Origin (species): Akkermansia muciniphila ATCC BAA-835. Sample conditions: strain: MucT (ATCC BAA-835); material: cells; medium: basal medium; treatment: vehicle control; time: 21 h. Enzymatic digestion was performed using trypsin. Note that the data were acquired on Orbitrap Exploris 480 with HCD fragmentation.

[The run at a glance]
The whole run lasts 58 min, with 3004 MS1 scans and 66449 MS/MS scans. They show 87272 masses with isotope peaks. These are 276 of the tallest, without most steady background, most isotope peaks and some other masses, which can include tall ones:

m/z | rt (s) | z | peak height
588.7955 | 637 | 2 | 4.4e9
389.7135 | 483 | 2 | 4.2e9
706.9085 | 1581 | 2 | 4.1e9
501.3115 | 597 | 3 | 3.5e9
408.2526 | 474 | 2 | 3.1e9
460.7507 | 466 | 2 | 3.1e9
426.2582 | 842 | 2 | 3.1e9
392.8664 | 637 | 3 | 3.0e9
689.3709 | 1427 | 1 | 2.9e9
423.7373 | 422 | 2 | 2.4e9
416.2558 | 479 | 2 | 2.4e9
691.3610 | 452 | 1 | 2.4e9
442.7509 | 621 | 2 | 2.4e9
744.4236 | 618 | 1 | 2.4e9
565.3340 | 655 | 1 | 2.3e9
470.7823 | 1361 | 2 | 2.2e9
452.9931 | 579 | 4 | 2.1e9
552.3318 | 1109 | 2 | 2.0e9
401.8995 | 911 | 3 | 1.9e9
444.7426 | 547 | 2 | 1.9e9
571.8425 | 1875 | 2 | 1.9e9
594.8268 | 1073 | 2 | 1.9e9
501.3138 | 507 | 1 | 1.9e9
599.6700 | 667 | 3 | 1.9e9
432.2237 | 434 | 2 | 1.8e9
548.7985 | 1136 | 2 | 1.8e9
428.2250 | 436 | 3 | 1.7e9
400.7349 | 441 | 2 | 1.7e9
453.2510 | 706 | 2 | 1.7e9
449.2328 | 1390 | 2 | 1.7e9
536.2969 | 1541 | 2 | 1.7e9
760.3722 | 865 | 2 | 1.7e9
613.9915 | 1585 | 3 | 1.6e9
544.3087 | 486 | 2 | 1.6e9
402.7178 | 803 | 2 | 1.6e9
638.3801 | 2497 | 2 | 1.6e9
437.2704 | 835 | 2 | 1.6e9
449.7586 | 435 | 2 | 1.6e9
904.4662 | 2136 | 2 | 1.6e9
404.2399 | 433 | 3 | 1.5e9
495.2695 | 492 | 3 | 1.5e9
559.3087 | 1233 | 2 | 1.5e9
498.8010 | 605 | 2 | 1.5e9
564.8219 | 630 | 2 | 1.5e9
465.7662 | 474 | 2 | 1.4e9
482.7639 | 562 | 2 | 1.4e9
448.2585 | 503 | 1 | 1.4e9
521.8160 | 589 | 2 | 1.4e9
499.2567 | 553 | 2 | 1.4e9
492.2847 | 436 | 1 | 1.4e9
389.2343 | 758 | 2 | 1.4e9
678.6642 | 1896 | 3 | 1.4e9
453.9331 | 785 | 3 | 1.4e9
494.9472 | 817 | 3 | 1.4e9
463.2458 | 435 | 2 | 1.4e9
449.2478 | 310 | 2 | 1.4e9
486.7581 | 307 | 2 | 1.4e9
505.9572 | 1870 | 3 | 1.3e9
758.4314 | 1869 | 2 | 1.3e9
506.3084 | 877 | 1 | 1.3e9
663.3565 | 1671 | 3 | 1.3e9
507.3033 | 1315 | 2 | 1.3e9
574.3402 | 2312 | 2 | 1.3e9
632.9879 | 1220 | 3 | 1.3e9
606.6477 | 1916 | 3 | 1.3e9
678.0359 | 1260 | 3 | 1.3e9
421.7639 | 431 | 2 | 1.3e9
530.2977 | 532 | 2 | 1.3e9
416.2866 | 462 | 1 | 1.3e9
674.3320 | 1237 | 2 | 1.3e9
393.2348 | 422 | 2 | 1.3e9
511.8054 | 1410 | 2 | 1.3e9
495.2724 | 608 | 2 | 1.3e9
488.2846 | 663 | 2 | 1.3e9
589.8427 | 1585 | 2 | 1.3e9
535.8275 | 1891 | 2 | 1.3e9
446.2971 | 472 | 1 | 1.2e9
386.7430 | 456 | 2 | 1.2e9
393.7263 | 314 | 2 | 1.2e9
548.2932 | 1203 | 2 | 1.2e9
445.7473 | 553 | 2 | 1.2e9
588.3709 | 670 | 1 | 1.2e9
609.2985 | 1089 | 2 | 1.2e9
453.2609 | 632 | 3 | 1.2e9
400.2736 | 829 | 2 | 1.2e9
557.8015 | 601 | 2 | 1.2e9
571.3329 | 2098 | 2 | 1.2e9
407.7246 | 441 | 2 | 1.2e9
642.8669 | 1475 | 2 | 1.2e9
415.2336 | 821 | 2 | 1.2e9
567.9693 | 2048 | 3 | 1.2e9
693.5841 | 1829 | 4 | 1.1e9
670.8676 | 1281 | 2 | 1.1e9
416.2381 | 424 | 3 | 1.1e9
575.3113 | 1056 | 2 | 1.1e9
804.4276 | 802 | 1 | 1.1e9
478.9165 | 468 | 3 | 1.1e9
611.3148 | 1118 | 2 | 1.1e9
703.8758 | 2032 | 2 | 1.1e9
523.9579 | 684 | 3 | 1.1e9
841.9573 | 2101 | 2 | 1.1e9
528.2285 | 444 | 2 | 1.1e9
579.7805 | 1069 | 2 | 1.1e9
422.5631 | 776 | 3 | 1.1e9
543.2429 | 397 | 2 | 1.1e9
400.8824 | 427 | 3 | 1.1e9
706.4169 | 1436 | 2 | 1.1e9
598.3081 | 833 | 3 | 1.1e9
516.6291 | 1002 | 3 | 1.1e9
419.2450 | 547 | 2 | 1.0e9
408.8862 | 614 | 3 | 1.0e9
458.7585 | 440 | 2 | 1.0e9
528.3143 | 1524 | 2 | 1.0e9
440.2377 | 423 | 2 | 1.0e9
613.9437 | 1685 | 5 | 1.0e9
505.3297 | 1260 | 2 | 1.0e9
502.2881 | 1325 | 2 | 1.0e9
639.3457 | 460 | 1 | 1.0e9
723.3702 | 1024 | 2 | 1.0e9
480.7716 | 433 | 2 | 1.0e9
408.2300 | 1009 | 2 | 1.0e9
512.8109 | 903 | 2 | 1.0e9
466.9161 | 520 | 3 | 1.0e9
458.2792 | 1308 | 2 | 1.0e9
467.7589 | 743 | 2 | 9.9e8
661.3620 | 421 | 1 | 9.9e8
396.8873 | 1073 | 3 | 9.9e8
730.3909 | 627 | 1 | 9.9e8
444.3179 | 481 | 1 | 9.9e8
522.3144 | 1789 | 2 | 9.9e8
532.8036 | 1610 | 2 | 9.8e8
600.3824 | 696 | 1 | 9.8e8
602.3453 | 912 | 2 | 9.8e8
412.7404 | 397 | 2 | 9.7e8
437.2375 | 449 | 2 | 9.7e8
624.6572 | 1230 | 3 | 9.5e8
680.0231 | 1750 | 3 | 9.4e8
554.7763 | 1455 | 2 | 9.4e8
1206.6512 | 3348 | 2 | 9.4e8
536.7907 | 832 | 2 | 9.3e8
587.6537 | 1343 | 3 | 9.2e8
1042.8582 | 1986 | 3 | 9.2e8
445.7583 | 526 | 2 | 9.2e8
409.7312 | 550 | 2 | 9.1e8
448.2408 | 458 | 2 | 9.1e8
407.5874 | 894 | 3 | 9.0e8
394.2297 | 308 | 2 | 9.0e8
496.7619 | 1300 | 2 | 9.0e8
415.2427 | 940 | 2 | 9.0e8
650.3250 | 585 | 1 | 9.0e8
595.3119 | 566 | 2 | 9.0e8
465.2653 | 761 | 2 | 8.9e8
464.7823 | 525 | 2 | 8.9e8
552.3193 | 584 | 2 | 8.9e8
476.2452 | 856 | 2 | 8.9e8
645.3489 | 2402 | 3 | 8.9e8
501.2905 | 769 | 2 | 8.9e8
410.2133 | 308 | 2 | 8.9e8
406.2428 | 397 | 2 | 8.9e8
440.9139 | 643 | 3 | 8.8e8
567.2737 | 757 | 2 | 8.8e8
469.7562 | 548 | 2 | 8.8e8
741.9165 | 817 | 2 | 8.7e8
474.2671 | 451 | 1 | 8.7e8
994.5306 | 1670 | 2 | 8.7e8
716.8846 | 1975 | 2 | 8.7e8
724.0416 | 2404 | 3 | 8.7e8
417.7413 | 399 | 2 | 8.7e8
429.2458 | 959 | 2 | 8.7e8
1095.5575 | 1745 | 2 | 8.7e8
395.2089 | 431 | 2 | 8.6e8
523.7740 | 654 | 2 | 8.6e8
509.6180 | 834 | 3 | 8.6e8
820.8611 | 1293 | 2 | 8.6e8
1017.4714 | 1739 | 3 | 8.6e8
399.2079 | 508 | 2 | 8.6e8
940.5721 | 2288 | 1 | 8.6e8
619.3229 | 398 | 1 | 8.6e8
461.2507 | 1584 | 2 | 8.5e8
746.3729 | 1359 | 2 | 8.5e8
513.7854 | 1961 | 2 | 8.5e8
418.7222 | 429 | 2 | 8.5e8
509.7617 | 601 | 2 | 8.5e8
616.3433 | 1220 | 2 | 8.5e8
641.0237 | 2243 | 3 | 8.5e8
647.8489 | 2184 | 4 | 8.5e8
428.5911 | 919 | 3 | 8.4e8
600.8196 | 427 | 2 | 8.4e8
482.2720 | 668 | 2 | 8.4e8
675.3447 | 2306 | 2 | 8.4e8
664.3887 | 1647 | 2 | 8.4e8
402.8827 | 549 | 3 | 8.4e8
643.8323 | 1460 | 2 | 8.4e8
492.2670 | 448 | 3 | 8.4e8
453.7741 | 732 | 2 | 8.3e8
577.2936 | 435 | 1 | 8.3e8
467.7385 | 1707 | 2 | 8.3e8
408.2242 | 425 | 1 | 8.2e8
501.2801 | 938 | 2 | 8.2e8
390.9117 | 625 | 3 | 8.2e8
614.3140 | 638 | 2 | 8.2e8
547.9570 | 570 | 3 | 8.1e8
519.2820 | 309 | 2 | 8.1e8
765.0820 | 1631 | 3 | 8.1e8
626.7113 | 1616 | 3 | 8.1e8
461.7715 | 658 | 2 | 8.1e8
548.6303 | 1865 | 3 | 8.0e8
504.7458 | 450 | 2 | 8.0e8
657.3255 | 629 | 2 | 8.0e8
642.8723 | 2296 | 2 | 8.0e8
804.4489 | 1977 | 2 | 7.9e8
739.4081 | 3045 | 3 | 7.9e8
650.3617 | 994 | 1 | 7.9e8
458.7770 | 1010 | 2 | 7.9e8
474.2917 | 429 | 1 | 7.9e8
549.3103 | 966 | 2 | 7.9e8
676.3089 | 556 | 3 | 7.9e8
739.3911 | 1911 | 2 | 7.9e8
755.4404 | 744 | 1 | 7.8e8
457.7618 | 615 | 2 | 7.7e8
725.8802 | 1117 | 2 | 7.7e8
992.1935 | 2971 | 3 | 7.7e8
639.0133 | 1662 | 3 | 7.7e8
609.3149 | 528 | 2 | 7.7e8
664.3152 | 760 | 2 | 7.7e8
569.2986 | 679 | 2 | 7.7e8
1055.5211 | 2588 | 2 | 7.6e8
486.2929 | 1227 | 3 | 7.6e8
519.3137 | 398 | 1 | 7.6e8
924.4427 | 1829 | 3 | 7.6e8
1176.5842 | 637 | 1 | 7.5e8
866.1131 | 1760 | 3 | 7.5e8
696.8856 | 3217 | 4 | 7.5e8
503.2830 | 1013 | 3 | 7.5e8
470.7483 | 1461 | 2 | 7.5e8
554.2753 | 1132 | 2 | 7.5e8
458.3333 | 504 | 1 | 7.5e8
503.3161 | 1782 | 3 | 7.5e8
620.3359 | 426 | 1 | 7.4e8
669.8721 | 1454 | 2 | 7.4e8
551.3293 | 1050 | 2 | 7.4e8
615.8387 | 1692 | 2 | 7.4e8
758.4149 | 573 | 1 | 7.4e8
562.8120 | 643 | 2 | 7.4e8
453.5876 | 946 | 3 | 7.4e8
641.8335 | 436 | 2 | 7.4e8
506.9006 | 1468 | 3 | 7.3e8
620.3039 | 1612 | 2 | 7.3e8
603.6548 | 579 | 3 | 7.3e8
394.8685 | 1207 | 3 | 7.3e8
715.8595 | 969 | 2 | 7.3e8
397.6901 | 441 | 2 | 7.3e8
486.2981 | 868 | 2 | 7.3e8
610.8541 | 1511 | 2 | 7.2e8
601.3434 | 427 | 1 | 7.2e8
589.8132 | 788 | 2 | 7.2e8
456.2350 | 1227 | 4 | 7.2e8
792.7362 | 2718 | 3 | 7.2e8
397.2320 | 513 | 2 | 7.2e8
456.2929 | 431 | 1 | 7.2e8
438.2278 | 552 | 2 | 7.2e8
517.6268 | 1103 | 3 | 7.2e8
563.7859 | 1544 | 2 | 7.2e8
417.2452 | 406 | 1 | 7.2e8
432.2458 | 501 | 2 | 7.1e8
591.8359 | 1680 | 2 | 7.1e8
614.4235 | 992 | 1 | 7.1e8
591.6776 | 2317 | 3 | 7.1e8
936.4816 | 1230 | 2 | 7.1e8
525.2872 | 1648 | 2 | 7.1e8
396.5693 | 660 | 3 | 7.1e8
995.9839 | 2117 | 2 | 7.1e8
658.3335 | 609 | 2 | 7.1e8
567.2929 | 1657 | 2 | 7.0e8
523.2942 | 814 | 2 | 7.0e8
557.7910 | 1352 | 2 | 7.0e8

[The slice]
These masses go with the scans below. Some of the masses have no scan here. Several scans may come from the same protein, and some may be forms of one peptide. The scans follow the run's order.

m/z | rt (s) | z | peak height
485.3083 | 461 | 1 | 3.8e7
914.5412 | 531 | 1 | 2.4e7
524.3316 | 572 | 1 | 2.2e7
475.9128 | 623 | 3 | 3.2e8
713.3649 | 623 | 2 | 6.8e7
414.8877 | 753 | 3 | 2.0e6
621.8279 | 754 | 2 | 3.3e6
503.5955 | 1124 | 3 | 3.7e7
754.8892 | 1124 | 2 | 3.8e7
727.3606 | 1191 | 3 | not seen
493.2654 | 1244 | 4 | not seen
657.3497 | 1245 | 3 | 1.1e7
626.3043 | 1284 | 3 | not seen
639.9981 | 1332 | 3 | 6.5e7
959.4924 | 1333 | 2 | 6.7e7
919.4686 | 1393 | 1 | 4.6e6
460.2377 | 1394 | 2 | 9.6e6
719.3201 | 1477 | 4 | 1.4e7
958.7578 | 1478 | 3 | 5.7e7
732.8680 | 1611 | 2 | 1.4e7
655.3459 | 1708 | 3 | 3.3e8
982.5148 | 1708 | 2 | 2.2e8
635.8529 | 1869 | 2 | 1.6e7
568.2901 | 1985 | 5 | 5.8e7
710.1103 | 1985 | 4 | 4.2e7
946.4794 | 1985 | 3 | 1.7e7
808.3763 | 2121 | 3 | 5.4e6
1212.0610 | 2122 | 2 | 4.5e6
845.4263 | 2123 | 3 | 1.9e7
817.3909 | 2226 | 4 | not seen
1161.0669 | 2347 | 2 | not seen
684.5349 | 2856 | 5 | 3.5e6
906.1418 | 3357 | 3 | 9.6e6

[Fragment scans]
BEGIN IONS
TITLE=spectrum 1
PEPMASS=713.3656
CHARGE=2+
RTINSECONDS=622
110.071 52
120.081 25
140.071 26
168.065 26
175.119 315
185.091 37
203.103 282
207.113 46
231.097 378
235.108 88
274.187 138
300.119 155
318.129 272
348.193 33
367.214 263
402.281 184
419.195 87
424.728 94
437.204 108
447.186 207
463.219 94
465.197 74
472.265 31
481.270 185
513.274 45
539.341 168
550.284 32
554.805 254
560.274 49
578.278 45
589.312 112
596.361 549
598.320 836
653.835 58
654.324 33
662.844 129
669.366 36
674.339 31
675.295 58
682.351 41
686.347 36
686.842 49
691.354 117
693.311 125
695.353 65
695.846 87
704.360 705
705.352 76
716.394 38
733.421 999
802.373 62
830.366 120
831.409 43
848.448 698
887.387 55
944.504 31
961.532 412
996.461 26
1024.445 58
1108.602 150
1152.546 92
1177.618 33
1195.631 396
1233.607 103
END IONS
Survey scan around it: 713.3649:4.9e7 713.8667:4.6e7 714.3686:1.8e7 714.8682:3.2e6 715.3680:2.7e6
Peptide call: TESFLDHGHKVR, probability 99%
Source protein: Translation initiation factor IF-3 (infC, B2UMJ5)
Ion assignments:
ion	m/z
y6	733.421
y10++	598.320
parent-H2O++	704.360
y7	848.448
y5	596.361
y8	961.532
y10	1195.631
b2	231.097
y1	175.119
a2	203.103
b3	318.129
y6++	367.214
y9++	554.805
b4-H2O	447.186
y8++	481.270
y3	402.281
y4	539.341
b3-H2O	300.119
y9	1108.602
y2	274.187
y11++	662.844
b6	693.311
b7	830.366
y10-H2O++	589.312
a4	437.204
b11-H2O	1233.607
y7++	424.728
SFLD internal	463.219
b10	1152.546
SF internal	235.108
b4	465.197
a7	802.373
y11-H2O++	653.835
b9	1024.445
b6-H2O	675.295
b8	887.387
imm(H)	110.071
b5-H2O	560.274
SF-CO internal	207.113
b5	578.278
y6-NH3	716.394
y10-H2O	1177.618
y11-NH3++	654.324
SFL internal	348.193
a5	550.284
y8-H2O++	472.265
y8-NH3	944.504
imm(F)	120.081

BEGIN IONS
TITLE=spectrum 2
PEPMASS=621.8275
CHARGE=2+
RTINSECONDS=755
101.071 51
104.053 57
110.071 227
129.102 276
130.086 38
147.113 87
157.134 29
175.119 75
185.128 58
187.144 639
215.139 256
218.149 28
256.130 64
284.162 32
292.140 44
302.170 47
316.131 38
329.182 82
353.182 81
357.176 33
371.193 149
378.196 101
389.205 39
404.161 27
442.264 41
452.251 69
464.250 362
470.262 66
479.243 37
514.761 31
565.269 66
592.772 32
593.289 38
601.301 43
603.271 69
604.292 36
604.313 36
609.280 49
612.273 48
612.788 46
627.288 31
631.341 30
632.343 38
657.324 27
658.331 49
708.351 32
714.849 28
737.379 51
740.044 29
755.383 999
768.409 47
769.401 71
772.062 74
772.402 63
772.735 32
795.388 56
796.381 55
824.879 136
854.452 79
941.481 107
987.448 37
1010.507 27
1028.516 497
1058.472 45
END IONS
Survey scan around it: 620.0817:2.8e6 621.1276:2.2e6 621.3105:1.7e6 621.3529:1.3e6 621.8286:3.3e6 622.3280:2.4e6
Peptide call: TLSSVPGHPGYK, probability 99%
Source protein: Two component regulator propeller domain protein (Amuc_0371, B2UN98)
Ion assignments:
ion	m/z
y7	755.383
a2	187.144
y10	1028.516
y4	464.250
y1-H2O	129.102
b2	215.139
imm(H)	110.071
b4-H2O	371.193
y9	941.481
y7++	378.196
y1	147.113
y8	854.452
b5-H2O	470.262
y6	658.331
PGHPGY internal	609.280
b3	302.170
PGH internal	292.140
b4	389.205
y1-NH3	130.086
b3-H2O	284.162
y10++	514.761
y10-H2O	1010.507

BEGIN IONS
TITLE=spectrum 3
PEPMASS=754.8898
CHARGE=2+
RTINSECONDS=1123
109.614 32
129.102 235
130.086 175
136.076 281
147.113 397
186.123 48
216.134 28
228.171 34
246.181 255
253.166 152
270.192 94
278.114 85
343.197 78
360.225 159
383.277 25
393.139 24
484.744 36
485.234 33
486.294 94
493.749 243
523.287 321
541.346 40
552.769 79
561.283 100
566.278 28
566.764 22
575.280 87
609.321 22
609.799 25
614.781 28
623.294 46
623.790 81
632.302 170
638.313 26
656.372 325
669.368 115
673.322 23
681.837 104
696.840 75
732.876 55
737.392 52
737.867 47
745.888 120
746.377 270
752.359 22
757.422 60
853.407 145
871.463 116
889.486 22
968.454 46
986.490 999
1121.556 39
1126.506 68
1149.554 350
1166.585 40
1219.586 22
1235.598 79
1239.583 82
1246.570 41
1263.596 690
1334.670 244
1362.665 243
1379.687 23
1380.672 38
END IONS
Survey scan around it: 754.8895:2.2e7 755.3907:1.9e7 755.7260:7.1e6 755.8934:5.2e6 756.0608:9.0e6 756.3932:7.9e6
Peptide call: LRIGTDTNDYNVK, probability 99%
Source protein: Translation initiation factor IF-3 (infC, B2UMJ5)
Ion assignments:
ion	m/z
b9	986.490
b11	1263.596
y1	147.113
b10	1149.554
b6	656.372
y4	523.287
imm(Y)	136.076
parent-NH3++	746.377
y2	246.181
a12	1334.670
b9++	493.749
b12	1362.665
y1-H2O	129.102
y1-NH3	130.086
b11++	632.302
y3	360.225
b2-NH3	253.166
y7	853.407
parent-H2O++	745.888
b8	871.463
b12++	681.837
b2	270.192
b10++	575.280
YN internal	278.114
y11	1239.583
b11-NH3++	623.790
a11	1235.598
y3-NH3	343.197
y10	1126.506
b7	757.422
b11-H2O++	623.294
b11-NH3	1246.570
b5	541.346
a10	1121.556
b9-H2O++	484.744
y2-H2O	228.171
b9-NH3++	485.234
b10-H2O++	566.278
y5	638.313
b3	383.277
NDY internal	393.139
b12-NH3++	673.322
b10-NH3++	566.764
y6	752.359

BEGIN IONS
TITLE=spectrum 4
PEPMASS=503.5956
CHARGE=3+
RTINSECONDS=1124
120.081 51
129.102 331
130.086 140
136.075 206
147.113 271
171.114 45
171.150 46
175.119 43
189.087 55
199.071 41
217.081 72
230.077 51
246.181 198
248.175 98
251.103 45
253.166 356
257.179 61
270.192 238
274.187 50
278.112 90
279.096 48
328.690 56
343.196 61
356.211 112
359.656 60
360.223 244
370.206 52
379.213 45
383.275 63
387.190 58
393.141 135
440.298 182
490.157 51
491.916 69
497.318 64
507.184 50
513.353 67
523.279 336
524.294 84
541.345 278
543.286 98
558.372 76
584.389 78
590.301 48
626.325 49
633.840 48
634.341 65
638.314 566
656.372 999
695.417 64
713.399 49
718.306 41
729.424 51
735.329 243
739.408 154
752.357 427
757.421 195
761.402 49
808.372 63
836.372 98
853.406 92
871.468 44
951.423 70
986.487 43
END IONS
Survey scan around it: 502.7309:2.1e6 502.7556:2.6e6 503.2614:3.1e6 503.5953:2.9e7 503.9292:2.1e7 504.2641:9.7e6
The same neutral mass as scan 3, at another charge and at about the same time. Recurring here: that scan's b8, b9, y1, y2, y3, y5, y6 and y7.
Peptide call: LRIGTDTNDYNVK, probability 99%
Source protein: Translation initiation factor IF-3 (infC, B2UMJ5)
Ion assignments:
ion	m/z
b6	656.372
y5	638.314
y6	752.357
b2-NH3	253.166
y1-H2O	129.102
b5	541.345
y1	147.113
y3	360.223
y6-NH3	735.329
b2	270.192
imm(Y)	136.075
y2	246.181
b7	757.421
b4	440.298
b7-H2O	739.408
y1-NH3	130.086
NDY internal	393.141
y7-NH3	836.372
y7	853.406
YN internal	278.112
TD internal	217.081
a5	513.353
b3	383.275
y3-NH3	343.196
IGTD internal	387.190
b6++	328.690
TD-CO internal	189.087
b7-H2O++	370.206
ND internal	230.077
a7	729.424
NDYN internal	507.184
DY internal	279.096
b7++	379.213
DY-CO internal	251.103
IG internal	171.114
b8	871.468
b9	986.487
TD-H2O internal	199.071

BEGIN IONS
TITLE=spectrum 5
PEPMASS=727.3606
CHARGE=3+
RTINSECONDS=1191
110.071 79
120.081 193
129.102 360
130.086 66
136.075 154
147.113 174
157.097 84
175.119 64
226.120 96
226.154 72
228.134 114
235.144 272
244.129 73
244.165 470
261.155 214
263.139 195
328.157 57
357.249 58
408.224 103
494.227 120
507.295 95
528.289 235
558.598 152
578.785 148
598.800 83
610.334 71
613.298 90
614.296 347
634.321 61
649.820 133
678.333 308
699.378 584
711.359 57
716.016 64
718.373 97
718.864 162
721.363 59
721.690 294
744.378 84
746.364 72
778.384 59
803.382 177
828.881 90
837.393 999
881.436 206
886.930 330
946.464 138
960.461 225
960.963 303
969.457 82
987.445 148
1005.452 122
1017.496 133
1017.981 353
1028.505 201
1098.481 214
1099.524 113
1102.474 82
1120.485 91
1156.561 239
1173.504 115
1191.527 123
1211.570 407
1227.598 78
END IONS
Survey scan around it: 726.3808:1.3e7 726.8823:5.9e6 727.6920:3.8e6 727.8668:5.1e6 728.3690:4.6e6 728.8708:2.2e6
Peptide call: FRGRENAHQELGYDVFNK, probability 90%
Source protein: Translation initiation factor IF-3 (infC, B2UMJ5)
Ion assignments:
ion	m/z
b14++	837.393
y1-H2O	129.102
b15++	886.930
y17+++	678.333
b16++ isotope	960.963
parent-NH3+++	721.690
b16++	960.461
y2	261.155
imm(F)	120.081
y1	147.113
imm(Y)	136.075
y3	408.224
y4	507.295
b10++	613.298
b14-NH3++	828.881
imm(H)	110.071
y2-NH3	244.129
y1-NH3	130.086
parent-H2O+++	721.363

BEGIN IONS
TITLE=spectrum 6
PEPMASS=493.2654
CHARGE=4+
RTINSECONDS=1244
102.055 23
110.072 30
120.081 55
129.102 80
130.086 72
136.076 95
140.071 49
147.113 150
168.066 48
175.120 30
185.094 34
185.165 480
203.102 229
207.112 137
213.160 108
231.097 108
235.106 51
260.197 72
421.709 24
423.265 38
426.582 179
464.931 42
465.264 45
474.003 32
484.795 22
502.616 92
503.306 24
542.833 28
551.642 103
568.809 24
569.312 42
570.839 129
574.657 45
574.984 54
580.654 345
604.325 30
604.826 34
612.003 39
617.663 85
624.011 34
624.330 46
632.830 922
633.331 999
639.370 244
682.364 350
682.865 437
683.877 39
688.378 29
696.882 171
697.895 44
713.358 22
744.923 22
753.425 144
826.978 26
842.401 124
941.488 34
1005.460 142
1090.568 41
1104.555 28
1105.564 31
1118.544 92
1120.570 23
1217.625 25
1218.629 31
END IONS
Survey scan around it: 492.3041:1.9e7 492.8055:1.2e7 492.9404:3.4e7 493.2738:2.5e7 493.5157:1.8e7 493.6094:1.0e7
Against scan 1, this peptide measures about 544.32 Da heavier. Recurring here: that scan's b2 and y1. Moved by the same mass, divided by the ion's charge: that scan's y6++ to 639.370 (y10++ here), y7++ to 696.882 (y11++ here), y8++ to 753.425 (y12++ here).
Peptide call: TESFLDHGHKVRFQLR, probability 90%
Source protein: Translation initiation factor IF-3 (infC, B2UMJ5)
Ion assignments:
ion	m/z
y14+++	580.654
y10++	639.370
a2	203.102
y10+++	426.582
y11++	696.882
y12++	753.425
y9++	570.839
b2	231.097
y13+++	551.642
y12+++	502.616
imm(F)	120.081
imm(H)	110.072
y1	175.120
imm(E)	102.055

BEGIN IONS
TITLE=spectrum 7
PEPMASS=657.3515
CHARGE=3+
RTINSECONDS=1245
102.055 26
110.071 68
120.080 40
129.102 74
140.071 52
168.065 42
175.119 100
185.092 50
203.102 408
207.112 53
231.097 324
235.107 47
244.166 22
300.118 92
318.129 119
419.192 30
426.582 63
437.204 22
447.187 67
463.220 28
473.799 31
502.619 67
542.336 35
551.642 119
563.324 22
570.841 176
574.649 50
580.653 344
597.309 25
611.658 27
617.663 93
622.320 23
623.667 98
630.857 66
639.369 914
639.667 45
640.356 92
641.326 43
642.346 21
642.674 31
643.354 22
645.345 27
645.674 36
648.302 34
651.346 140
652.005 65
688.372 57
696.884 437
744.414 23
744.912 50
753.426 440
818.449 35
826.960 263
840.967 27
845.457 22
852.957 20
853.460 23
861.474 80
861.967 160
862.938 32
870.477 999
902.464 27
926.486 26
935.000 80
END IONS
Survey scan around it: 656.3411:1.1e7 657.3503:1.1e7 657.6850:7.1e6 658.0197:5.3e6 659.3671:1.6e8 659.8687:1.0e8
Same neutral mass as scan 6, in a different charge state and at about the same time. Recurring here: that scan's b2, y1, y9++, y10++, y11++, y12++, y13+++ and y14+++.
Peptide call: TESFLDHGHKVRFQLR, probability 99%
Source protein: Translation initiation factor IF-3 (infC, B2UMJ5)
Ion assignments:
ion	m/z
y14++	870.477
y10++	639.369
y12++	753.426
y11++	696.884
a2	203.102
y14+++	580.653
b2	231.097
y13++	826.960
y9++	570.841
y14-NH3++	861.967
parent-H2O+++	651.346
y13+++	551.642
b3	318.129
y1	175.119
y15+++	623.667
b3-H2O	300.118
y14-H2O++	861.474
y15++	935.000
imm(H)	110.071
b4-H2O	447.187
y10-NH3++	630.857
y11-NH3++	688.372
SF-CO internal	207.112
y12-NH3++	744.912
SF internal	235.107
imm(F)	120.080
y8++	542.336
y13-NH3++	818.449
y7++	473.799
SFLD internal	463.220
y15-NH3++	926.486
imm(E)	102.055
y12-H2O++	744.414
y4	563.324

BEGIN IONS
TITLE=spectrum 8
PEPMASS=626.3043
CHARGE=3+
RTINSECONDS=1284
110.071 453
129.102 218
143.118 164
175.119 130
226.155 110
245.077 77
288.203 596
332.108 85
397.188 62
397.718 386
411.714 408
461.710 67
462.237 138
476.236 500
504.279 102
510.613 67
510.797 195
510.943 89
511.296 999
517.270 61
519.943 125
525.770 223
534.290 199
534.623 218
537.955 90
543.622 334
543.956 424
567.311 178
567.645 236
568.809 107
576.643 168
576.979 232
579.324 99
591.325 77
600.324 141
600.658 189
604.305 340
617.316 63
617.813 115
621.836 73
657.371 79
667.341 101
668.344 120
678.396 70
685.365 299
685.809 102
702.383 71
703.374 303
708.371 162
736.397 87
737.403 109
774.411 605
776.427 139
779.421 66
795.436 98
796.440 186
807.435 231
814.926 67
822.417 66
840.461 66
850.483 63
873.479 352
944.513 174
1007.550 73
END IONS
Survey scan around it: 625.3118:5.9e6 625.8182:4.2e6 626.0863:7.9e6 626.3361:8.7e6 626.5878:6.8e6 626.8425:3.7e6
Peptide call: GRENAHQELGYDVFNK, probability 60%; else none of these, probability 40%
Source protein: Translation initiation factor IF-3 (infC, B2UMJ5), if the peptide is right
Ion assignments:
ion	m/z
imm(H)	110.071
y5-H2O	604.305
y1-H2O	129.102
b12++	685.809
b8++	461.710
b7++	397.188
Apparently also in the isolation window: GIGRETAHEVIKEHAVAVSNDLR, charge 4, m/z 626.09; its peaks: y1 175.119, y2 288.203, y4 517.270, b7 685.365, y6 703.374, y7 774.411, b8 822.417, y8 873.479, y9 944.513

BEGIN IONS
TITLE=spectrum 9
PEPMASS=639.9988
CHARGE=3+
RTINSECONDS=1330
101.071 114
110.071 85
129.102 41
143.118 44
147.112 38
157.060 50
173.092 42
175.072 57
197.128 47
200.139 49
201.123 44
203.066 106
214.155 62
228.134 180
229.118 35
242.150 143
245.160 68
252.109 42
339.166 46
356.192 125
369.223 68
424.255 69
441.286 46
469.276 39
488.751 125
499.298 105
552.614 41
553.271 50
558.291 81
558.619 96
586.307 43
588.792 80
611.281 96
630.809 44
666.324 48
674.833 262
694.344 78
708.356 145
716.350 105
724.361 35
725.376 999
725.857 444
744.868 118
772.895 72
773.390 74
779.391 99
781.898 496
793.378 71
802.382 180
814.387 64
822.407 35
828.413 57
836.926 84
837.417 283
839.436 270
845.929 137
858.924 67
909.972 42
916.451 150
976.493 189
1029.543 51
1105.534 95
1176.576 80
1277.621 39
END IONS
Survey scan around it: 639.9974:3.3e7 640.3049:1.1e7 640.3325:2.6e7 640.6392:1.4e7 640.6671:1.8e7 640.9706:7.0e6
Peptide call: GGIQLTATAEHNPENRPL, probability 99%
Source protein: NADPH-dependent 7-cyano-7-deazaguanine reductase (queF, B2UN89)
Ion assignments:
ion	m/z
b8-NH3	725.376
y14++	781.898
y15-NH3++	837.417
y7	839.436
y12++	674.833
y8	976.493
b3	228.134
IQ internal	242.150
y15++	845.929
b4	356.192
y8++	488.751
imm(Q)	101.071
y13-H2O++	716.350
y4	499.298
y9	1105.534
imm(H)	110.071
y15-H2O++	836.926
y10	1176.576
y10++	588.792
y14-NH3++	773.390
y14-H2O++	772.895
IQ-CO internal	214.155
y9++	553.271
a3	200.139
y12-NH3++	666.324
b4-NH3	339.166
TA internal	173.092
HN internal	252.109
b5	469.276
y11	1277.621
y7-NH3	822.407

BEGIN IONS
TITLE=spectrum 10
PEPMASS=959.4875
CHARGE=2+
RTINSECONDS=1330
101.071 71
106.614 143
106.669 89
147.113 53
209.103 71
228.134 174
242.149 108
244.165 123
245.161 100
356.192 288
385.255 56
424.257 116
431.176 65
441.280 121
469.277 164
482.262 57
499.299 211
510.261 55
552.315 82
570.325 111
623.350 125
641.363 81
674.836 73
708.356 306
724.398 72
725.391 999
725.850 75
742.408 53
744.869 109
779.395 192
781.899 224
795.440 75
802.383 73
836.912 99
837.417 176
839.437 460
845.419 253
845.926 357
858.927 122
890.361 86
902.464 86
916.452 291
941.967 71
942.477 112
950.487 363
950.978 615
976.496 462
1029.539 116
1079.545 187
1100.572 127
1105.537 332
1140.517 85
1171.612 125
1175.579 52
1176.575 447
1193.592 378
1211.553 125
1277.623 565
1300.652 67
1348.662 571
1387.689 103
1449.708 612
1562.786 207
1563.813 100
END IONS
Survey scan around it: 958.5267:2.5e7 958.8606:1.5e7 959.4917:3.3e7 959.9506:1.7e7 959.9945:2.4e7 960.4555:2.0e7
Same neutral mass as scan 9, at another charge and at about the same time. The peaks in common include that scan's y7, y8, y9, y10, y11, y12++, y14++ and y15++.
Peptide call: GGIQLTATAEHNPENRPL, probability 90%
Source protein: NADPH-dependent 7-cyano-7-deazaguanine reductase (queF, B2UN89)
Ion assignments:
ion	m/z
y6	725.391
parent-NH3++	950.978
y13	1449.708
y12	1348.662
y11	1277.623
y8	976.496
y7	839.437
y10	1176.575
b12	1193.592
parent-H2O++	950.487
y15++	845.926
y9	1105.537
b4	356.192
b16++	845.419
y14++	781.899
y4	499.299
y14	1562.786
b11	1079.545
y15-NH3++	837.417
b3	228.134
b5	469.277
b7-H2O	623.350
a5	441.280
b6	570.325
IQ internal	242.149
b16-NH3++	836.912
y16++	902.464
b6-H2O	552.315
b7	641.363
b9-H2O	795.440
y12++	674.836
b8-H2O	724.398
imm(Q)	101.071
y3	385.255
b8	742.408
b12-H2O	1175.579
Apparently also in the isolation window: SDIDTSEAAIHAPETYAK, charge 2, m/z 959.96; its peaks: y1 147.113, b4 431.176, y4 482.262, y6 708.356, y7 779.395, y8 916.452, y9 1029.539, y10 1100.572, b11 1140.517, y11 1171.612, b12 1211.553, y12 1300.652, y13 1387.689

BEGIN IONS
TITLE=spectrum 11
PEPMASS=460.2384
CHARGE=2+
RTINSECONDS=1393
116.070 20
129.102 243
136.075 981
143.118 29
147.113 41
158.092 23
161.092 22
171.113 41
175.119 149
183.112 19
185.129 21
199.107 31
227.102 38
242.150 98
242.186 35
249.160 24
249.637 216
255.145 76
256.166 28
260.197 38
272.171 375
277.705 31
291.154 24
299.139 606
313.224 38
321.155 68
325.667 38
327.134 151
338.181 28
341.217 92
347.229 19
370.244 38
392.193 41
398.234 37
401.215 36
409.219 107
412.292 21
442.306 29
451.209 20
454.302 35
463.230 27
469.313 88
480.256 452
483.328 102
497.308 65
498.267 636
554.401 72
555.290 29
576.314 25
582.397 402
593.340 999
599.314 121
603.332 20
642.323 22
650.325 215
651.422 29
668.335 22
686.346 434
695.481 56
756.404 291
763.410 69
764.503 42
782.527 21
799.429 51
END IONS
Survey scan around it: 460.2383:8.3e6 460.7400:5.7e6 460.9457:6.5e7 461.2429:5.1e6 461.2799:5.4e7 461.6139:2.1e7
Peptide call: YYLAAYR, probability 99%
Source protein: NADPH-dependent 7-cyano-7-deazaguanine reductase (queF, B2UN89)
Ion assignments:
ion	m/z
y5	593.340
imm(Y)	136.075
a2	299.139
y4	480.256
y6	756.404
b2	327.134
y1	175.119
y3	409.219
y2-NH3	321.155
y3-NH3	392.193
y2	338.181
LAA internal	256.166
y4-NH3	463.230
y5-NH3	576.314
y1-NH3	158.092
LA internal	185.129
Apparently also in the isolation window: LKGLAVISTPEPR, charge 3, m/z 460.95; its peaks: b2 242.186, y2 272.171, y3 401.215, b4 412.292, b5 483.328, y4 498.267, b6 582.397, y5 599.314, y6 686.346, b7 695.481, y7 799.429

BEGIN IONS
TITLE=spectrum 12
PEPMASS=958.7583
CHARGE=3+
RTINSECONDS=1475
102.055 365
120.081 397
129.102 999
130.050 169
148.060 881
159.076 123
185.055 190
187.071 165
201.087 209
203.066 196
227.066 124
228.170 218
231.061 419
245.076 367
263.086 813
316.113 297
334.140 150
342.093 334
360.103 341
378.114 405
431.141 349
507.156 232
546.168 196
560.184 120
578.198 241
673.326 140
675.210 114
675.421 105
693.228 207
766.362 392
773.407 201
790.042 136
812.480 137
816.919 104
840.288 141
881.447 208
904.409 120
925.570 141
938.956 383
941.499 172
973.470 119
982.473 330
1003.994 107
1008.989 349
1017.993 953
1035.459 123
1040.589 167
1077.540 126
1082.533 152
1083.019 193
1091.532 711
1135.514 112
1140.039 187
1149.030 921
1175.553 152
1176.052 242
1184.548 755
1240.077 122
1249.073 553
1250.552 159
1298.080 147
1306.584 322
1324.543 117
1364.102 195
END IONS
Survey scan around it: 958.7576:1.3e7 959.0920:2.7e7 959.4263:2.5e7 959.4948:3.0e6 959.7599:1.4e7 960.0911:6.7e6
Peptide call: VKKFTAHLDKDFDSEDSAFDAEDDE, probability 99%
Source protein: Translation initiation factor IF-3 (infC, B2UMJ5)
Ion assignments:
ion	m/z
b18++	1017.993
b20++	1149.030
y1	148.060
y2	263.086
b21++	1184.548
b19++	1091.532
b22++	1249.073
DD internal	231.061
y3	378.114
imm(F)	120.081
b16++	938.956
y2-H2O	245.076
imm(E)	102.055
b18-H2O++	1008.989
DAED internal	431.141
y3-H2O	360.103
b17++	982.473
b23++	1306.584
DAE internal	316.113
b21-NH3++	1176.052
y5	578.198
y4	507.156
b2	228.170
AE internal	201.087
b15++	881.447
y6	693.228
b13++	773.407
DS internal	203.066
b24++	1364.102
b19-NH3++	1083.019
DS-H2O internal	185.055
b20-H2O++	1140.039
y1-H2O	130.050
b9	1040.589
DA internal	187.071
b21-H2O++	1175.553
b19-H2O++	1082.533
AFD internal	334.140
b23-NH3++	1298.080
y7	840.288
b8	925.570
b7	812.480
SA internal	159.076
b22-H2O++	1240.077
y5-H2O	560.184
b17-H2O++	973.470
y6-H2O	675.210
b6	675.421
b14++	816.919

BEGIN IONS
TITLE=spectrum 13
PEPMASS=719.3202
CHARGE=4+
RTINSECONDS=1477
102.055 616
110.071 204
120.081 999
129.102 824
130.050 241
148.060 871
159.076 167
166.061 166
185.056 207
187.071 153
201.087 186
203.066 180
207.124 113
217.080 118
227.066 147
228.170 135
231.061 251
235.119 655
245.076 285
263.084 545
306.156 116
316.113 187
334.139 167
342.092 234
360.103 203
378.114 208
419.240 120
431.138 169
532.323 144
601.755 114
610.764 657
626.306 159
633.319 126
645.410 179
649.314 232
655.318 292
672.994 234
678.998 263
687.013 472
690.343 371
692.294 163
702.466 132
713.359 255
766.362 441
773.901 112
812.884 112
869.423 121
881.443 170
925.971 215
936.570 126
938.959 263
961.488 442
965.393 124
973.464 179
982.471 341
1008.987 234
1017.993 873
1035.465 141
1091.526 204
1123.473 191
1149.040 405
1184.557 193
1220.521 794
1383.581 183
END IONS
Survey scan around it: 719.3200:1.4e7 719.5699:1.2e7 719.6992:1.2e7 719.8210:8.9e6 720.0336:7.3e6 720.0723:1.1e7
Same neutral mass as scan 12, at another charge and at about the same time. Shared peaks include scan 12's b17++, b18++, b19++, b20++, b21++, y1, y2 and y3.
Peptide call: VKKFTAHLDKDFDSEDSAFDAEDDE, probability 90%
Source protein: Translation initiation factor IF-3 (infC, B2UMJ5)
Ion assignments:
ion	m/z
imm(F)	120.081
b18++	1017.993
y1	148.060
imm(E)	102.055
y2	263.084
b20+++	766.362
b20++	1149.040
b17++	982.471
b17+++	655.318
y2-H2O	245.076
b16++	938.959
b18+++	678.998
DD internal	231.061
y1-H2O	130.050
b18-H2O++	1008.987
y3	378.114
DS-H2O internal	185.056
imm(H)	110.071
b19++	1091.526
y3-H2O	360.103
b21++	1184.557
DAE internal	316.113
AE internal	201.087
DS internal	203.066
b17-H2O++	973.464
b15++	881.443
DAED internal	431.138
SA internal	159.076
AFD internal	334.139
b16+++	626.306
DA internal	187.071
b2	228.170
SE internal	217.080
Apparently also in the isolation window: PHALLLKYPGTNCDVETER, charge 3, m/z 719.37; its peaks: b2 235.119, b3 306.156, b4 419.240, b5 532.323, y5 633.319, b6 645.410, b8 936.570, y8 965.393, y10 1123.473, y11 1220.521, y12 1383.581

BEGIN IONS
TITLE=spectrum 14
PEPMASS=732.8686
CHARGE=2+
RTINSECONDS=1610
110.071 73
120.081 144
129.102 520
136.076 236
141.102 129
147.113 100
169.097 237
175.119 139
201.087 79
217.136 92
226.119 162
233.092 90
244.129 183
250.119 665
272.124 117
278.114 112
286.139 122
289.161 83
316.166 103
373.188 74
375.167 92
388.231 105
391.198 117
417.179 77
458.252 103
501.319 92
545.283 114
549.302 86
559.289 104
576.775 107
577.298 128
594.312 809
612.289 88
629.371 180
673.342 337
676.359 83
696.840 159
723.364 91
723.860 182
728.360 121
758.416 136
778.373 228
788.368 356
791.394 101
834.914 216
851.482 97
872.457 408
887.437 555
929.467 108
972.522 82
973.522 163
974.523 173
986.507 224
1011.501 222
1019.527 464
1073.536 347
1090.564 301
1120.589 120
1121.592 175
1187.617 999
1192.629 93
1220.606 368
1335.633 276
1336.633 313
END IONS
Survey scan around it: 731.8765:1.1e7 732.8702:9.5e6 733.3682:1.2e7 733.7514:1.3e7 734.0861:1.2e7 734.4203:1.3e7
Peptide call: NYPAFNEQIVNR, probability 99%
Source protein: NADPH-dependent 7-cyano-7-deazaguanine reductase (queF, B2UN89)
Ion assignments:
ion	m/z
y10	1187.617
y10++	594.312
a2	250.119
y8	1019.527
y7	872.457
y9-NH3	1073.536
y9	1090.564
PA internal	169.097
imm(Y)	136.076
parent-H2O++	723.860
y5	629.371
imm(F)	120.081
y1	175.119
y6	758.416
PA-CO internal	141.102
b2	278.114
y3	388.231
PAF internal	316.166
b3	375.167
y4	501.319
y2	289.161
Apparently also in the isolation window: KDFSVVDQSPWR, charge 2, m/z 732.37; its peaks: b2 244.129, b3 391.198, y3 458.252, y4 545.283, b5 577.298, y5 673.342, y6 788.368, b7 791.394, y7 887.437, y8 986.507, y10 1220.606, y11 1335.633

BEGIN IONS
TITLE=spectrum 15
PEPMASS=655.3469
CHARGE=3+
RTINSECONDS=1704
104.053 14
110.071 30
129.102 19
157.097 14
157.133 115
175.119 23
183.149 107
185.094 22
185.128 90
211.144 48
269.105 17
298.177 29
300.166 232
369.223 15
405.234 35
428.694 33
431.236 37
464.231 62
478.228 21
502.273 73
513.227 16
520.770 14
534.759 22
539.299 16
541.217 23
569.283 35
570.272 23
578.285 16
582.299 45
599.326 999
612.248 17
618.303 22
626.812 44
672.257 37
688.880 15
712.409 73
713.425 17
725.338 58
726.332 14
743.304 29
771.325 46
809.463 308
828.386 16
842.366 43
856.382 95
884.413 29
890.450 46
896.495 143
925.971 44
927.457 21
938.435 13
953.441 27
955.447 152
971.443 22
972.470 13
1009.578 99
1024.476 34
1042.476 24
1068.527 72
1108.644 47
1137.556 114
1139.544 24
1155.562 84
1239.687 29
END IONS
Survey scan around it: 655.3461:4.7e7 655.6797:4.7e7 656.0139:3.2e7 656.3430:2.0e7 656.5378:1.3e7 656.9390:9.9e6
Peptide call: LAGNTMHMVLSPLPAQQR, probability 99%
Source protein: Translation initiation factor IF-3 (infC, B2UMJ5)
Ion assignments:
ion	m/z
y5	599.326
y7	809.463
y5++	300.166
b9	955.447
y8	896.495
a2	157.133
b11-H2O	1137.556
PL-CO internal	183.149
y9	1009.578
b8	856.382
b2	185.128
b11	1155.562
y4	502.273
y6	712.409
b10	1068.527
b7	725.338
PL internal	211.144
y10	1108.644
y16++	890.450
y5-NH3	582.299
y17++	925.971
b12++	626.812
y3	431.236
b11-H2O++	569.283
y7++	405.234
b8++	428.694
imm(H)	110.071
LSP internal	298.177
y11	1239.687
y1	175.119
b6-H2O	570.272
b12-NH3++	618.303
a9	927.457
b9++	478.228
MH internal	269.105
a8	828.386
b11++	578.285
y12++	688.880
imm(M)	104.053

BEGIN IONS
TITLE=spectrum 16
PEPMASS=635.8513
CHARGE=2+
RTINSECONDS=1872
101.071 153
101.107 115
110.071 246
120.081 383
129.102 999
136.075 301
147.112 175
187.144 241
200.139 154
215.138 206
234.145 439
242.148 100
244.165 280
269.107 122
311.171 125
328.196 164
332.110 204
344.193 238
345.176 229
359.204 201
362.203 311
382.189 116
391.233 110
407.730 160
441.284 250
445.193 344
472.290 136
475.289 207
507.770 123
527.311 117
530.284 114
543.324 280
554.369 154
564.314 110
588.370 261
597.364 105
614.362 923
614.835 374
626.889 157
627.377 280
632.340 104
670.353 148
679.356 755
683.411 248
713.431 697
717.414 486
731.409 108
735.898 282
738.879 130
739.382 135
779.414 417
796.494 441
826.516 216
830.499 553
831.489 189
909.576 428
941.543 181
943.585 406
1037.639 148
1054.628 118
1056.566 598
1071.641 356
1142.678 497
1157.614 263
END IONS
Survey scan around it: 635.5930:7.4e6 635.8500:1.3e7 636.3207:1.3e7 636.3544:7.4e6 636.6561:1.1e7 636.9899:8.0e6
Peptide call: ITDDLVAAISPR, probability 99%
Source protein: NADPH-dependent 7-cyano-7-deazaguanine reductase (queF, B2UN89)
Ion assignments:
ion	m/z
y6	614.362
y7	713.431
y10	1056.566
b4	445.193
y5	543.324
y11	1157.614
a2	187.144
y8	826.516
b2	215.138
TDD internal	332.110
y3	359.204
y9	941.543
y4	472.290
VAA internal	242.148

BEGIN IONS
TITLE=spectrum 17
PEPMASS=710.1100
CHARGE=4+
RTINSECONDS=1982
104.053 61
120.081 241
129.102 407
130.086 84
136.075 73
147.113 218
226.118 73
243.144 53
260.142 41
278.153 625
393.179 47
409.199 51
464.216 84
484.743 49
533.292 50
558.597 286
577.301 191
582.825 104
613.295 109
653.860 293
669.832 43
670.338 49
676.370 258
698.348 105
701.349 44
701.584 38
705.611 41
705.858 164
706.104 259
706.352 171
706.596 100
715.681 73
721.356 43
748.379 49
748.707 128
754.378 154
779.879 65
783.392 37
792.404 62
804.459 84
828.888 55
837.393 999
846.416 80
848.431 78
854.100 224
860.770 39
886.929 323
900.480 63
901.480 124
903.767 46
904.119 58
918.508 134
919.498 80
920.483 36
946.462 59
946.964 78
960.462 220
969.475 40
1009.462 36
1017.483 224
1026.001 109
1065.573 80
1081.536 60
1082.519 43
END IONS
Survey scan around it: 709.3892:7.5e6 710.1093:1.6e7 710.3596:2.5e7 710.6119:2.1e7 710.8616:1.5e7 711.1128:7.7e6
Against scan 5, this peptide measures about 657.35 Da heavier. The peaks in common include that scan's b10++, b14++, b15++, b16++ and y1. Shifted by that mass: scan 5's y2 to 918.508 (y8 here), y3 to 1065.573 (y9 here).
Peptide call: FRGRENAHQELGYDVFNKVIADMK, probability 99%
Source protein: Translation initiation factor IF-3 (infC, B2UMJ5)
Ion assignments:
ion	m/z
b14++	837.393
y2	278.153
y1-H2O	129.102
b15++	886.929
b14+++	558.597
parent-NH3++++ isotope	706.104
y6	676.370
imm(F)	120.081
b17++	1017.483
b22+++	854.100
b16++	960.462
y1	147.113
y5	577.301
parent-NH3++++ 2nd isotope	706.352
parent-NH3++++	705.858
b19+++	754.378
y8	918.508
y8-NH3	901.480
b10++	613.295
b12++	698.348
y10++	582.825
y4	464.216
y7	804.459
y1-NH3	130.086
y9	1065.573
imm(Y)	136.075
b13++	779.879
imm(M)	104.053
b18++	1081.536
NK internal	243.144
b10+++	409.199
y9++	533.292
b11++ isotope	670.338
b8++	484.743
y3	393.179
b11++	669.832
b18+++	721.356
y2-H2O	260.142
parent-H2O++++	705.611

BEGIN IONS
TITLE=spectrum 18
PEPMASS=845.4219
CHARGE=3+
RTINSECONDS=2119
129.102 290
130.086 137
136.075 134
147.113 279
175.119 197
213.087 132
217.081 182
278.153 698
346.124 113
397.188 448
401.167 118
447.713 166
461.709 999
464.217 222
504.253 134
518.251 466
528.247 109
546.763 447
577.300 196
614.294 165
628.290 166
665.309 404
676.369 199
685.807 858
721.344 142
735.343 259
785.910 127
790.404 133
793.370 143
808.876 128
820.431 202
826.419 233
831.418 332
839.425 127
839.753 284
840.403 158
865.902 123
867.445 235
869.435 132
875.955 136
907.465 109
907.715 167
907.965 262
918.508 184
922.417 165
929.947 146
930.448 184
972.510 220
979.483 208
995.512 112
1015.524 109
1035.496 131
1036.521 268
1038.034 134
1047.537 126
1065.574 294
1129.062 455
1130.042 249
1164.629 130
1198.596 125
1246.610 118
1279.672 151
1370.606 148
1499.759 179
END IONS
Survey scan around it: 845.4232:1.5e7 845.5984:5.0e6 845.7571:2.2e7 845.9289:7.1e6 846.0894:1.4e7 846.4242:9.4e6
Against scan 17, the neutral mass is about 303.17 Da lighter. Shared peaks include scan 17's y1, y2, y4, y5, y6, y8 and y9. Moved by the same mass, divided by the ion's charge: scan 17's b10++ to 461.709 (b8++ here), b11++ to 518.251 (b9++ here), b12++ to 546.763 (b10++ here), b13++ to 628.290 (b11++ here), b14++ to 685.807 (b12++ here).
Peptide call: GRENAHQELGYDVFNKVIADMK, probability 99%
Source protein: Translation initiation factor IF-3 (infC, B2UMJ5)
Ion assignments:
ion	m/z
b8++	461.709
b12++	685.807
y2	278.153
b9++	518.251
b20++	1129.062
b7++	397.188
b10++	546.763
b6	665.309
y9	1065.574
y1-H2O	129.102
y1	147.113
b13++	735.343
y4	464.217
b17++	979.483
y6	676.369
y5	577.300
y8	918.508
b16++ isotope	930.448
y13	1499.759
b11++	628.290
b8	922.417
y11	1279.672
b12	1370.606
b16++	929.947
b7	793.370
y1-NH3	130.086
imm(Y)	136.075
b9	1035.496
b14++	808.876
b15++	865.902
b5	528.247

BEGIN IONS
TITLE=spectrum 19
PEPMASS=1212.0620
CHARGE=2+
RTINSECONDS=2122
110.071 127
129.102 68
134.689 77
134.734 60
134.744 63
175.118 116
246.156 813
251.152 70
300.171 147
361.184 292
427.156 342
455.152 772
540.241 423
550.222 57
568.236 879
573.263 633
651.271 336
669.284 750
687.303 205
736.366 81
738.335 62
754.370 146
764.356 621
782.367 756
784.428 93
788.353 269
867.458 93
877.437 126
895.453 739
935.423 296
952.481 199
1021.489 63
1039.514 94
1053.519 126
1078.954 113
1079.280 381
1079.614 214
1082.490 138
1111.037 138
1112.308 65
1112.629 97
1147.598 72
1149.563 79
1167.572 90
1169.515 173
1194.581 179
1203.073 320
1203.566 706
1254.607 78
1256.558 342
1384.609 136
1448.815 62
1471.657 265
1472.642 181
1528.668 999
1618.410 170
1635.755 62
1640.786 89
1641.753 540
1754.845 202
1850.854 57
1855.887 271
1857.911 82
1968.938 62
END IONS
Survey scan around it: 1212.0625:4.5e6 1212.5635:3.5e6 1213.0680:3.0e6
Peptide call: SDDHLTLLGSQSSFFTNPDDAR, probability 99%
Source protein: NADPH-dependent 7-cyano-7-deazaguanine reductase (queF, B2UN89)
Ion assignments:
ion	m/z
y14	1528.668
b5	568.236
y2	246.156
b4	455.152
b7	782.367
b6	669.284
b8	895.453
y5	573.263
b7-H2O	764.356
y15	1641.753
a5	540.241
a4	427.156
y11	1256.558
b6-H2O	651.271
y8	935.423
y3	361.184
y17	1855.887
y7	788.353
y13	1471.657
y6	687.303
y16	1754.845
b9	952.481
y10	1169.515
a7	754.370
y20++	1111.037
y9	1082.490
y12	1384.609
imm(H)	110.071
y19++	1053.519
b8-H2O	877.437
y1	175.118
b10	1039.514
a8	867.458
b11	1167.572
b11-H2O	1149.563
b12	1254.607
HL internal	251.152
b10-H2O	1021.489
b15	1635.755
y18	1968.938
b17	1850.854
b5-H2O	550.222

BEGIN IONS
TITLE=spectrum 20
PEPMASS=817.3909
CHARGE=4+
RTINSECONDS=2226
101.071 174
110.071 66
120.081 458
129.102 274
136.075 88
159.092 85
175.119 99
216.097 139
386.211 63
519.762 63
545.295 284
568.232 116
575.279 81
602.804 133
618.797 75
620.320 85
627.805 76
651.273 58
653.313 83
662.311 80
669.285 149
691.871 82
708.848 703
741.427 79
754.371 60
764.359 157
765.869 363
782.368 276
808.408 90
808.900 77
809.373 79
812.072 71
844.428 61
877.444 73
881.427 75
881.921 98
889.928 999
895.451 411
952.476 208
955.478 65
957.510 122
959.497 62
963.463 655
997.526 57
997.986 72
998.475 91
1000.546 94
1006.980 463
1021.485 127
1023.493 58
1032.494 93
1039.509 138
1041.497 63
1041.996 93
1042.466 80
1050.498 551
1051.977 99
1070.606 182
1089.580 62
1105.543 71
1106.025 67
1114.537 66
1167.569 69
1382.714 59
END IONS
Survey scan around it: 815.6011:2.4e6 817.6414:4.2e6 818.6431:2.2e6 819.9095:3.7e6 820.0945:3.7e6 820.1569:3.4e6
Against scan 19, this peptide measures about 843.43 Da heavier. Shared peaks include that scan's b5, b6, b7, b8, b9, b10, b11 and y1. Moved by the same mass: that scan's y2 to 1089.580 (y9 here).
Peptide call: SDDHLTLLGSQSSFFTNPDDARLESFPNR, probability 99%
Source protein: NADPH-dependent 7-cyano-7-deazaguanine reductase (queF, B2UN89)
Ion assignments:
ion	m/z
y15++	889.928
y12++	708.848
y16++	963.463
y18++	1050.498
y17++	1006.980
imm(F)	120.081
b8	895.451
y13++	765.869
y9++	545.295
b7	782.368
b9	952.476
imm(Q)	101.071
b7-H2O	764.359
b6	669.285
SQ internal	216.097
b10	1039.509
y10++	602.804
b10-H2O	1021.485
b5	568.232
y1	175.119
y8-H2O	1000.546
y18-H2O++ isotope	1041.996
y17-NH3++	998.475
y5	620.320
b11-H2O++	575.279
b13-H2O++	662.311
b15-H2O++	809.373
b12++	627.805
b12-H2O++	618.797
b8-H2O	877.444
y17-H2O++	997.986
b11	1167.569
y19-NH3++	1106.025
imm(H)	110.071
y19++	1114.537
y18-H2O++	1041.497
y3	386.211
y9	1089.580
y7-H2O	844.428
a7	754.371
b6-H2O	651.273

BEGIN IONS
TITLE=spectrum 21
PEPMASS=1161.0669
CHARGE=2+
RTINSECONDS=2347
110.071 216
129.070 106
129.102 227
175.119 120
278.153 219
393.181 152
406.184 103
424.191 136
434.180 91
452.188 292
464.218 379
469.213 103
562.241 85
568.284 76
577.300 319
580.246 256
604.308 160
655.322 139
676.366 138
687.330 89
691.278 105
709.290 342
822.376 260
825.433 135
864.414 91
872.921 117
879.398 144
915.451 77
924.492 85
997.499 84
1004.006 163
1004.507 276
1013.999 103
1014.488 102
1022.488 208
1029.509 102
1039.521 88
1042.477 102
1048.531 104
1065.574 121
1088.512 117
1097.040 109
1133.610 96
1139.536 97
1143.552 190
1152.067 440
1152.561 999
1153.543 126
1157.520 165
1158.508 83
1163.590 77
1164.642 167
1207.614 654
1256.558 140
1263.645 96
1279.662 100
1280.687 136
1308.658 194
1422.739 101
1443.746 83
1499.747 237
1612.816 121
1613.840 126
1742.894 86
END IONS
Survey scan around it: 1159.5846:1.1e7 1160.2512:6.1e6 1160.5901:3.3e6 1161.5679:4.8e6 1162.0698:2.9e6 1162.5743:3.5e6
Compared with scan 18, the neutral mass is about 213.12 Da lighter. The peaks in common include scan 18's y2, y4, y5, y6, y9, y11 and y13. Shifted by that mass, divided by the ion's charge: scan 18's b6 to 452.188 (b4 here), b7 to 580.246 (b5 here), b8 to 709.290 (b6 here), b9 to 822.376 (b7 here), b17++ to 872.921 (b15++ here).
Peptide call: ENAHQELGYDVFNKVIADMK, probability 99%
Source protein: Translation initiation factor IF-3 (infC, B2UMJ5)
Ion assignments:
ion	m/z
parent-NH3++	1152.561
parent-H2O++	1152.067
y4	464.218
b6	709.290
y5	577.300
b4	452.188
y17++ isotope	1004.507
b7	822.376
b5	580.246
y13	1499.747
y1-H2O	129.102
y2	278.153
imm(H)	110.071
b18++	1022.488
y10	1164.642
y17++	1004.006
y3	393.181
b8	879.398
b11	1256.558
y6	676.366
a4	424.191
y14	1612.816
y9	1065.574
b15++	872.921
b6-H2O	691.278
y9-NH3	1048.531
b18-NH3++	1013.999
b9	1042.477
y11	1279.662
b15-NH3++	864.414
b4-H2O	434.180
y18++	1039.521
b5-H2O	562.241
Apparently also in the isolation window: VQTPSGGSTVTPNGEIYDGQALTPGEVGISYVMR, charge 3, m/z 1160.90; its peaks: y1 175.119, y5 655.322, y7 825.433, y8 924.492, y11 1207.614, y12 1308.658

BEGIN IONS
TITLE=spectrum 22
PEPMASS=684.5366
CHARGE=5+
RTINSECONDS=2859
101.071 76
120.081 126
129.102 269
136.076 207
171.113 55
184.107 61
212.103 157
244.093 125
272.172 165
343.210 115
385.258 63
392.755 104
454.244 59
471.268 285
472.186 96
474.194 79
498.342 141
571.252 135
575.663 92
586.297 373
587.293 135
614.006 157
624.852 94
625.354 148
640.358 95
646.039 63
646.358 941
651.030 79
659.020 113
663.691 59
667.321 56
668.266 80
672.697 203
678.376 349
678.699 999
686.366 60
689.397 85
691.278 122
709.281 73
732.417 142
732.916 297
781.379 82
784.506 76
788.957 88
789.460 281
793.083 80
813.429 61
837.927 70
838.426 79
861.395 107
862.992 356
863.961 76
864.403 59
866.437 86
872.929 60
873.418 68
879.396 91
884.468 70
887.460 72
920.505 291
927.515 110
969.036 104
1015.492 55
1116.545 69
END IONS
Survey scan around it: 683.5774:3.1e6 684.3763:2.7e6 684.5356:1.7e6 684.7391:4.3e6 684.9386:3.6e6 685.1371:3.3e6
Relative to scan 21, the neutral mass is about 1097.53 Da heavier. Shared peaks include scan 21's b6, b8 and b15++.
Peptide call: ENAHQELGYDVFNKVIADMKTMAQVDQAPR, probability 99%
Source protein: Translation initiation factor IF-3 (infC, B2UMJ5)
Ion assignments:
ion	m/z
y5	586.297
y4	471.268
imm(Y)	136.076
y18+++	672.697
y2	272.172
imm(F)	120.081
b2	244.093
b6-H2O	691.278
y3	343.210
b8-H2O	861.395
b8	879.396
y23+++	866.437
y14++	781.379
y21+++	793.083
y15++ isotope	838.426
imm(Q)	101.071
b6	709.281
y16++	887.460
y15++	837.927
y8	884.468
y10	1116.545
y7	813.429
b15++	872.929
b15-NH3++	864.403
y4-NH3	454.244
y9	1015.492

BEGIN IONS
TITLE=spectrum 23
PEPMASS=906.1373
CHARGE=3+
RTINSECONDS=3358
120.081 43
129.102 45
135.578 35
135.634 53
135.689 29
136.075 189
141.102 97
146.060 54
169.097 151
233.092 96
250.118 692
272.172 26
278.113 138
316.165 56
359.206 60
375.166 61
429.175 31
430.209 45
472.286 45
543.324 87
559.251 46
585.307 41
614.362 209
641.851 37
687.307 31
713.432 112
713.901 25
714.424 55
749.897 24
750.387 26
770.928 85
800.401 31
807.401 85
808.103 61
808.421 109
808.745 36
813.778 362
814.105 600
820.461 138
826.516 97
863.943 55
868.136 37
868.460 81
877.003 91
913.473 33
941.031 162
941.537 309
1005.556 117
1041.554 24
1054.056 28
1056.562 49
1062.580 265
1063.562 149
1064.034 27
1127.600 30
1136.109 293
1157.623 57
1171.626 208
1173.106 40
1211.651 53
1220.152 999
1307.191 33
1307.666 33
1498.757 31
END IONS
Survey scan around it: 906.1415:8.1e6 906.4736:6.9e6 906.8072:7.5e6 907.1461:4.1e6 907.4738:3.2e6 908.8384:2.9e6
Relative to scan 14, this peptide measures about 1251.67 Da heavier. Shared peaks include scan 14's b2 and b3. Shifted by that mass, divided by the ion's charge: scan 14's y10++ to 1220.152 (y22++ here).
Peptide call: NYPAFNEQIVNRITDDLVAAISPR, probability 99%
Source protein: NADPH-dependent 7-cyano-7-deazaguanine reductase (queF, B2UN89)
Ion assignments:
ion	m/z
y22++	1220.152
a2	250.118
y9	941.537
y20++	1136.109
y19++	1062.580
y6	614.362
y21++	1171.626
imm(Y)	136.075
y17++	941.031
PA internal	169.097
b2	278.113
y15++	820.461
y18++	1005.556
y7	713.432
y8	826.516
PA-CO internal	141.102
y16++	877.003
y5	543.324
y14++	770.928
b3	375.166
y3	359.206
y11	1157.623
PAF internal	316.165
y22-NH3++	1211.651
y10	1056.562
PAFNE internal	559.251
PAFN internal	430.209
y4	472.286
imm(F)	120.081
b4-NH3	429.175
PAFNEQ internal	687.307
y20-NH3++	1127.600
y19-NH3++	1054.056
y2	272.172
y13++	713.901

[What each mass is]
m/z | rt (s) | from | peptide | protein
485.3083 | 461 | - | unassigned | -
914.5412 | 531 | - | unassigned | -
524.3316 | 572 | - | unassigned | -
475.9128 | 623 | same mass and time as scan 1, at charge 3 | TESFLDHGHKVR | infC
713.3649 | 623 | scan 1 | TESFLDHGHKVR | infC
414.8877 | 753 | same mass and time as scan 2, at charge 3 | TLSSVPGHPGYK | Two component regulator propeller domain protein (B2UN98)
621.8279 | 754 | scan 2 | TLSSVPGHPGYK | Two component regulator propeller domain protein (B2UN98)
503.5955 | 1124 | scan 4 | LRIGTDTNDYNVK | infC
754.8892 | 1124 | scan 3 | LRIGTDTNDYNVK | infC
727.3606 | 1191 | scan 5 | FRGRENAHQELGYDVFNK | infC
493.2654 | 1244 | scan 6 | TESFLDHGHKVRFQLR | infC
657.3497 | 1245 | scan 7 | TESFLDHGHKVRFQLR | infC
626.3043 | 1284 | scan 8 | GRENAHQELGYDVFNK (uncertain) | infC, if the peptide is right
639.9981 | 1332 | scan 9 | GGIQLTATAEHNPENRPL | queF
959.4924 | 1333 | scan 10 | GGIQLTATAEHNPENRPL | queF
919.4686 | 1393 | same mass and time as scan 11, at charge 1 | YYLAAYR | queF
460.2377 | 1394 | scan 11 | YYLAAYR | queF
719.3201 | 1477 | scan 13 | VKKFTAHLDKDFDSEDSAFDAEDDE | infC
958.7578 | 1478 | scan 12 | VKKFTAHLDKDFDSEDSAFDAEDDE | infC
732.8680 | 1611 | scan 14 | NYPAFNEQIVNR | queF
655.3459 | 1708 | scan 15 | LAGNTMHMVLSPLPAQQR | infC
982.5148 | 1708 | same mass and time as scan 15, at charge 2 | LAGNTMHMVLSPLPAQQR | infC
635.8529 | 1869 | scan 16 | ITDDLVAAISPR | queF
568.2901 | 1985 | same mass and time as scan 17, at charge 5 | FRGRENAHQELGYDVFNKVIADMK | infC
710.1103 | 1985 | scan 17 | FRGRENAHQELGYDVFNKVIADMK | infC
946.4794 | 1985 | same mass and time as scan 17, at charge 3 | FRGRENAHQELGYDVFNKVIADMK | infC
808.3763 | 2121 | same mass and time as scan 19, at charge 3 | SDDHLTLLGSQSSFFTNPDDAR | queF
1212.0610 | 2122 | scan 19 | SDDHLTLLGSQSSFFTNPDDAR | queF
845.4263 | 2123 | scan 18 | GRENAHQELGYDVFNKVIADMK | infC
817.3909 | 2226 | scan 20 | SDDHLTLLGSQSSFFTNPDDARLESFPNR | queF
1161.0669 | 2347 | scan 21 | ENAHQELGYDVFNKVIADMK | infC
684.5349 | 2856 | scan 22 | ENAHQELGYDVFNKVIADMKTMAQVDQAPR | infC
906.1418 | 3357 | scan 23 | NYPAFNEQIVNRITDDLVAAISPR | queF

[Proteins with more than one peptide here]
- Scans 1, 3, 4, 5, 6, 7, 12, 13, 15, 17, 18, 21 and 22: 10 peptides of Translation initiation factor IF-3 (infC, B2UMJ5). These scans cover residues 104-116 and 120-212 of its 212 residues. Scan 8 may belong here too.
- Scans 9, 10, 11, 14, 16, 19, 20 and 23: 7 peptides of NADPH-dependent 7-cyano-7-deazaguanine reductase (queF, B2UN89). These scans cover residues 2-30, 77-107 and 119-136 of its 136 residues.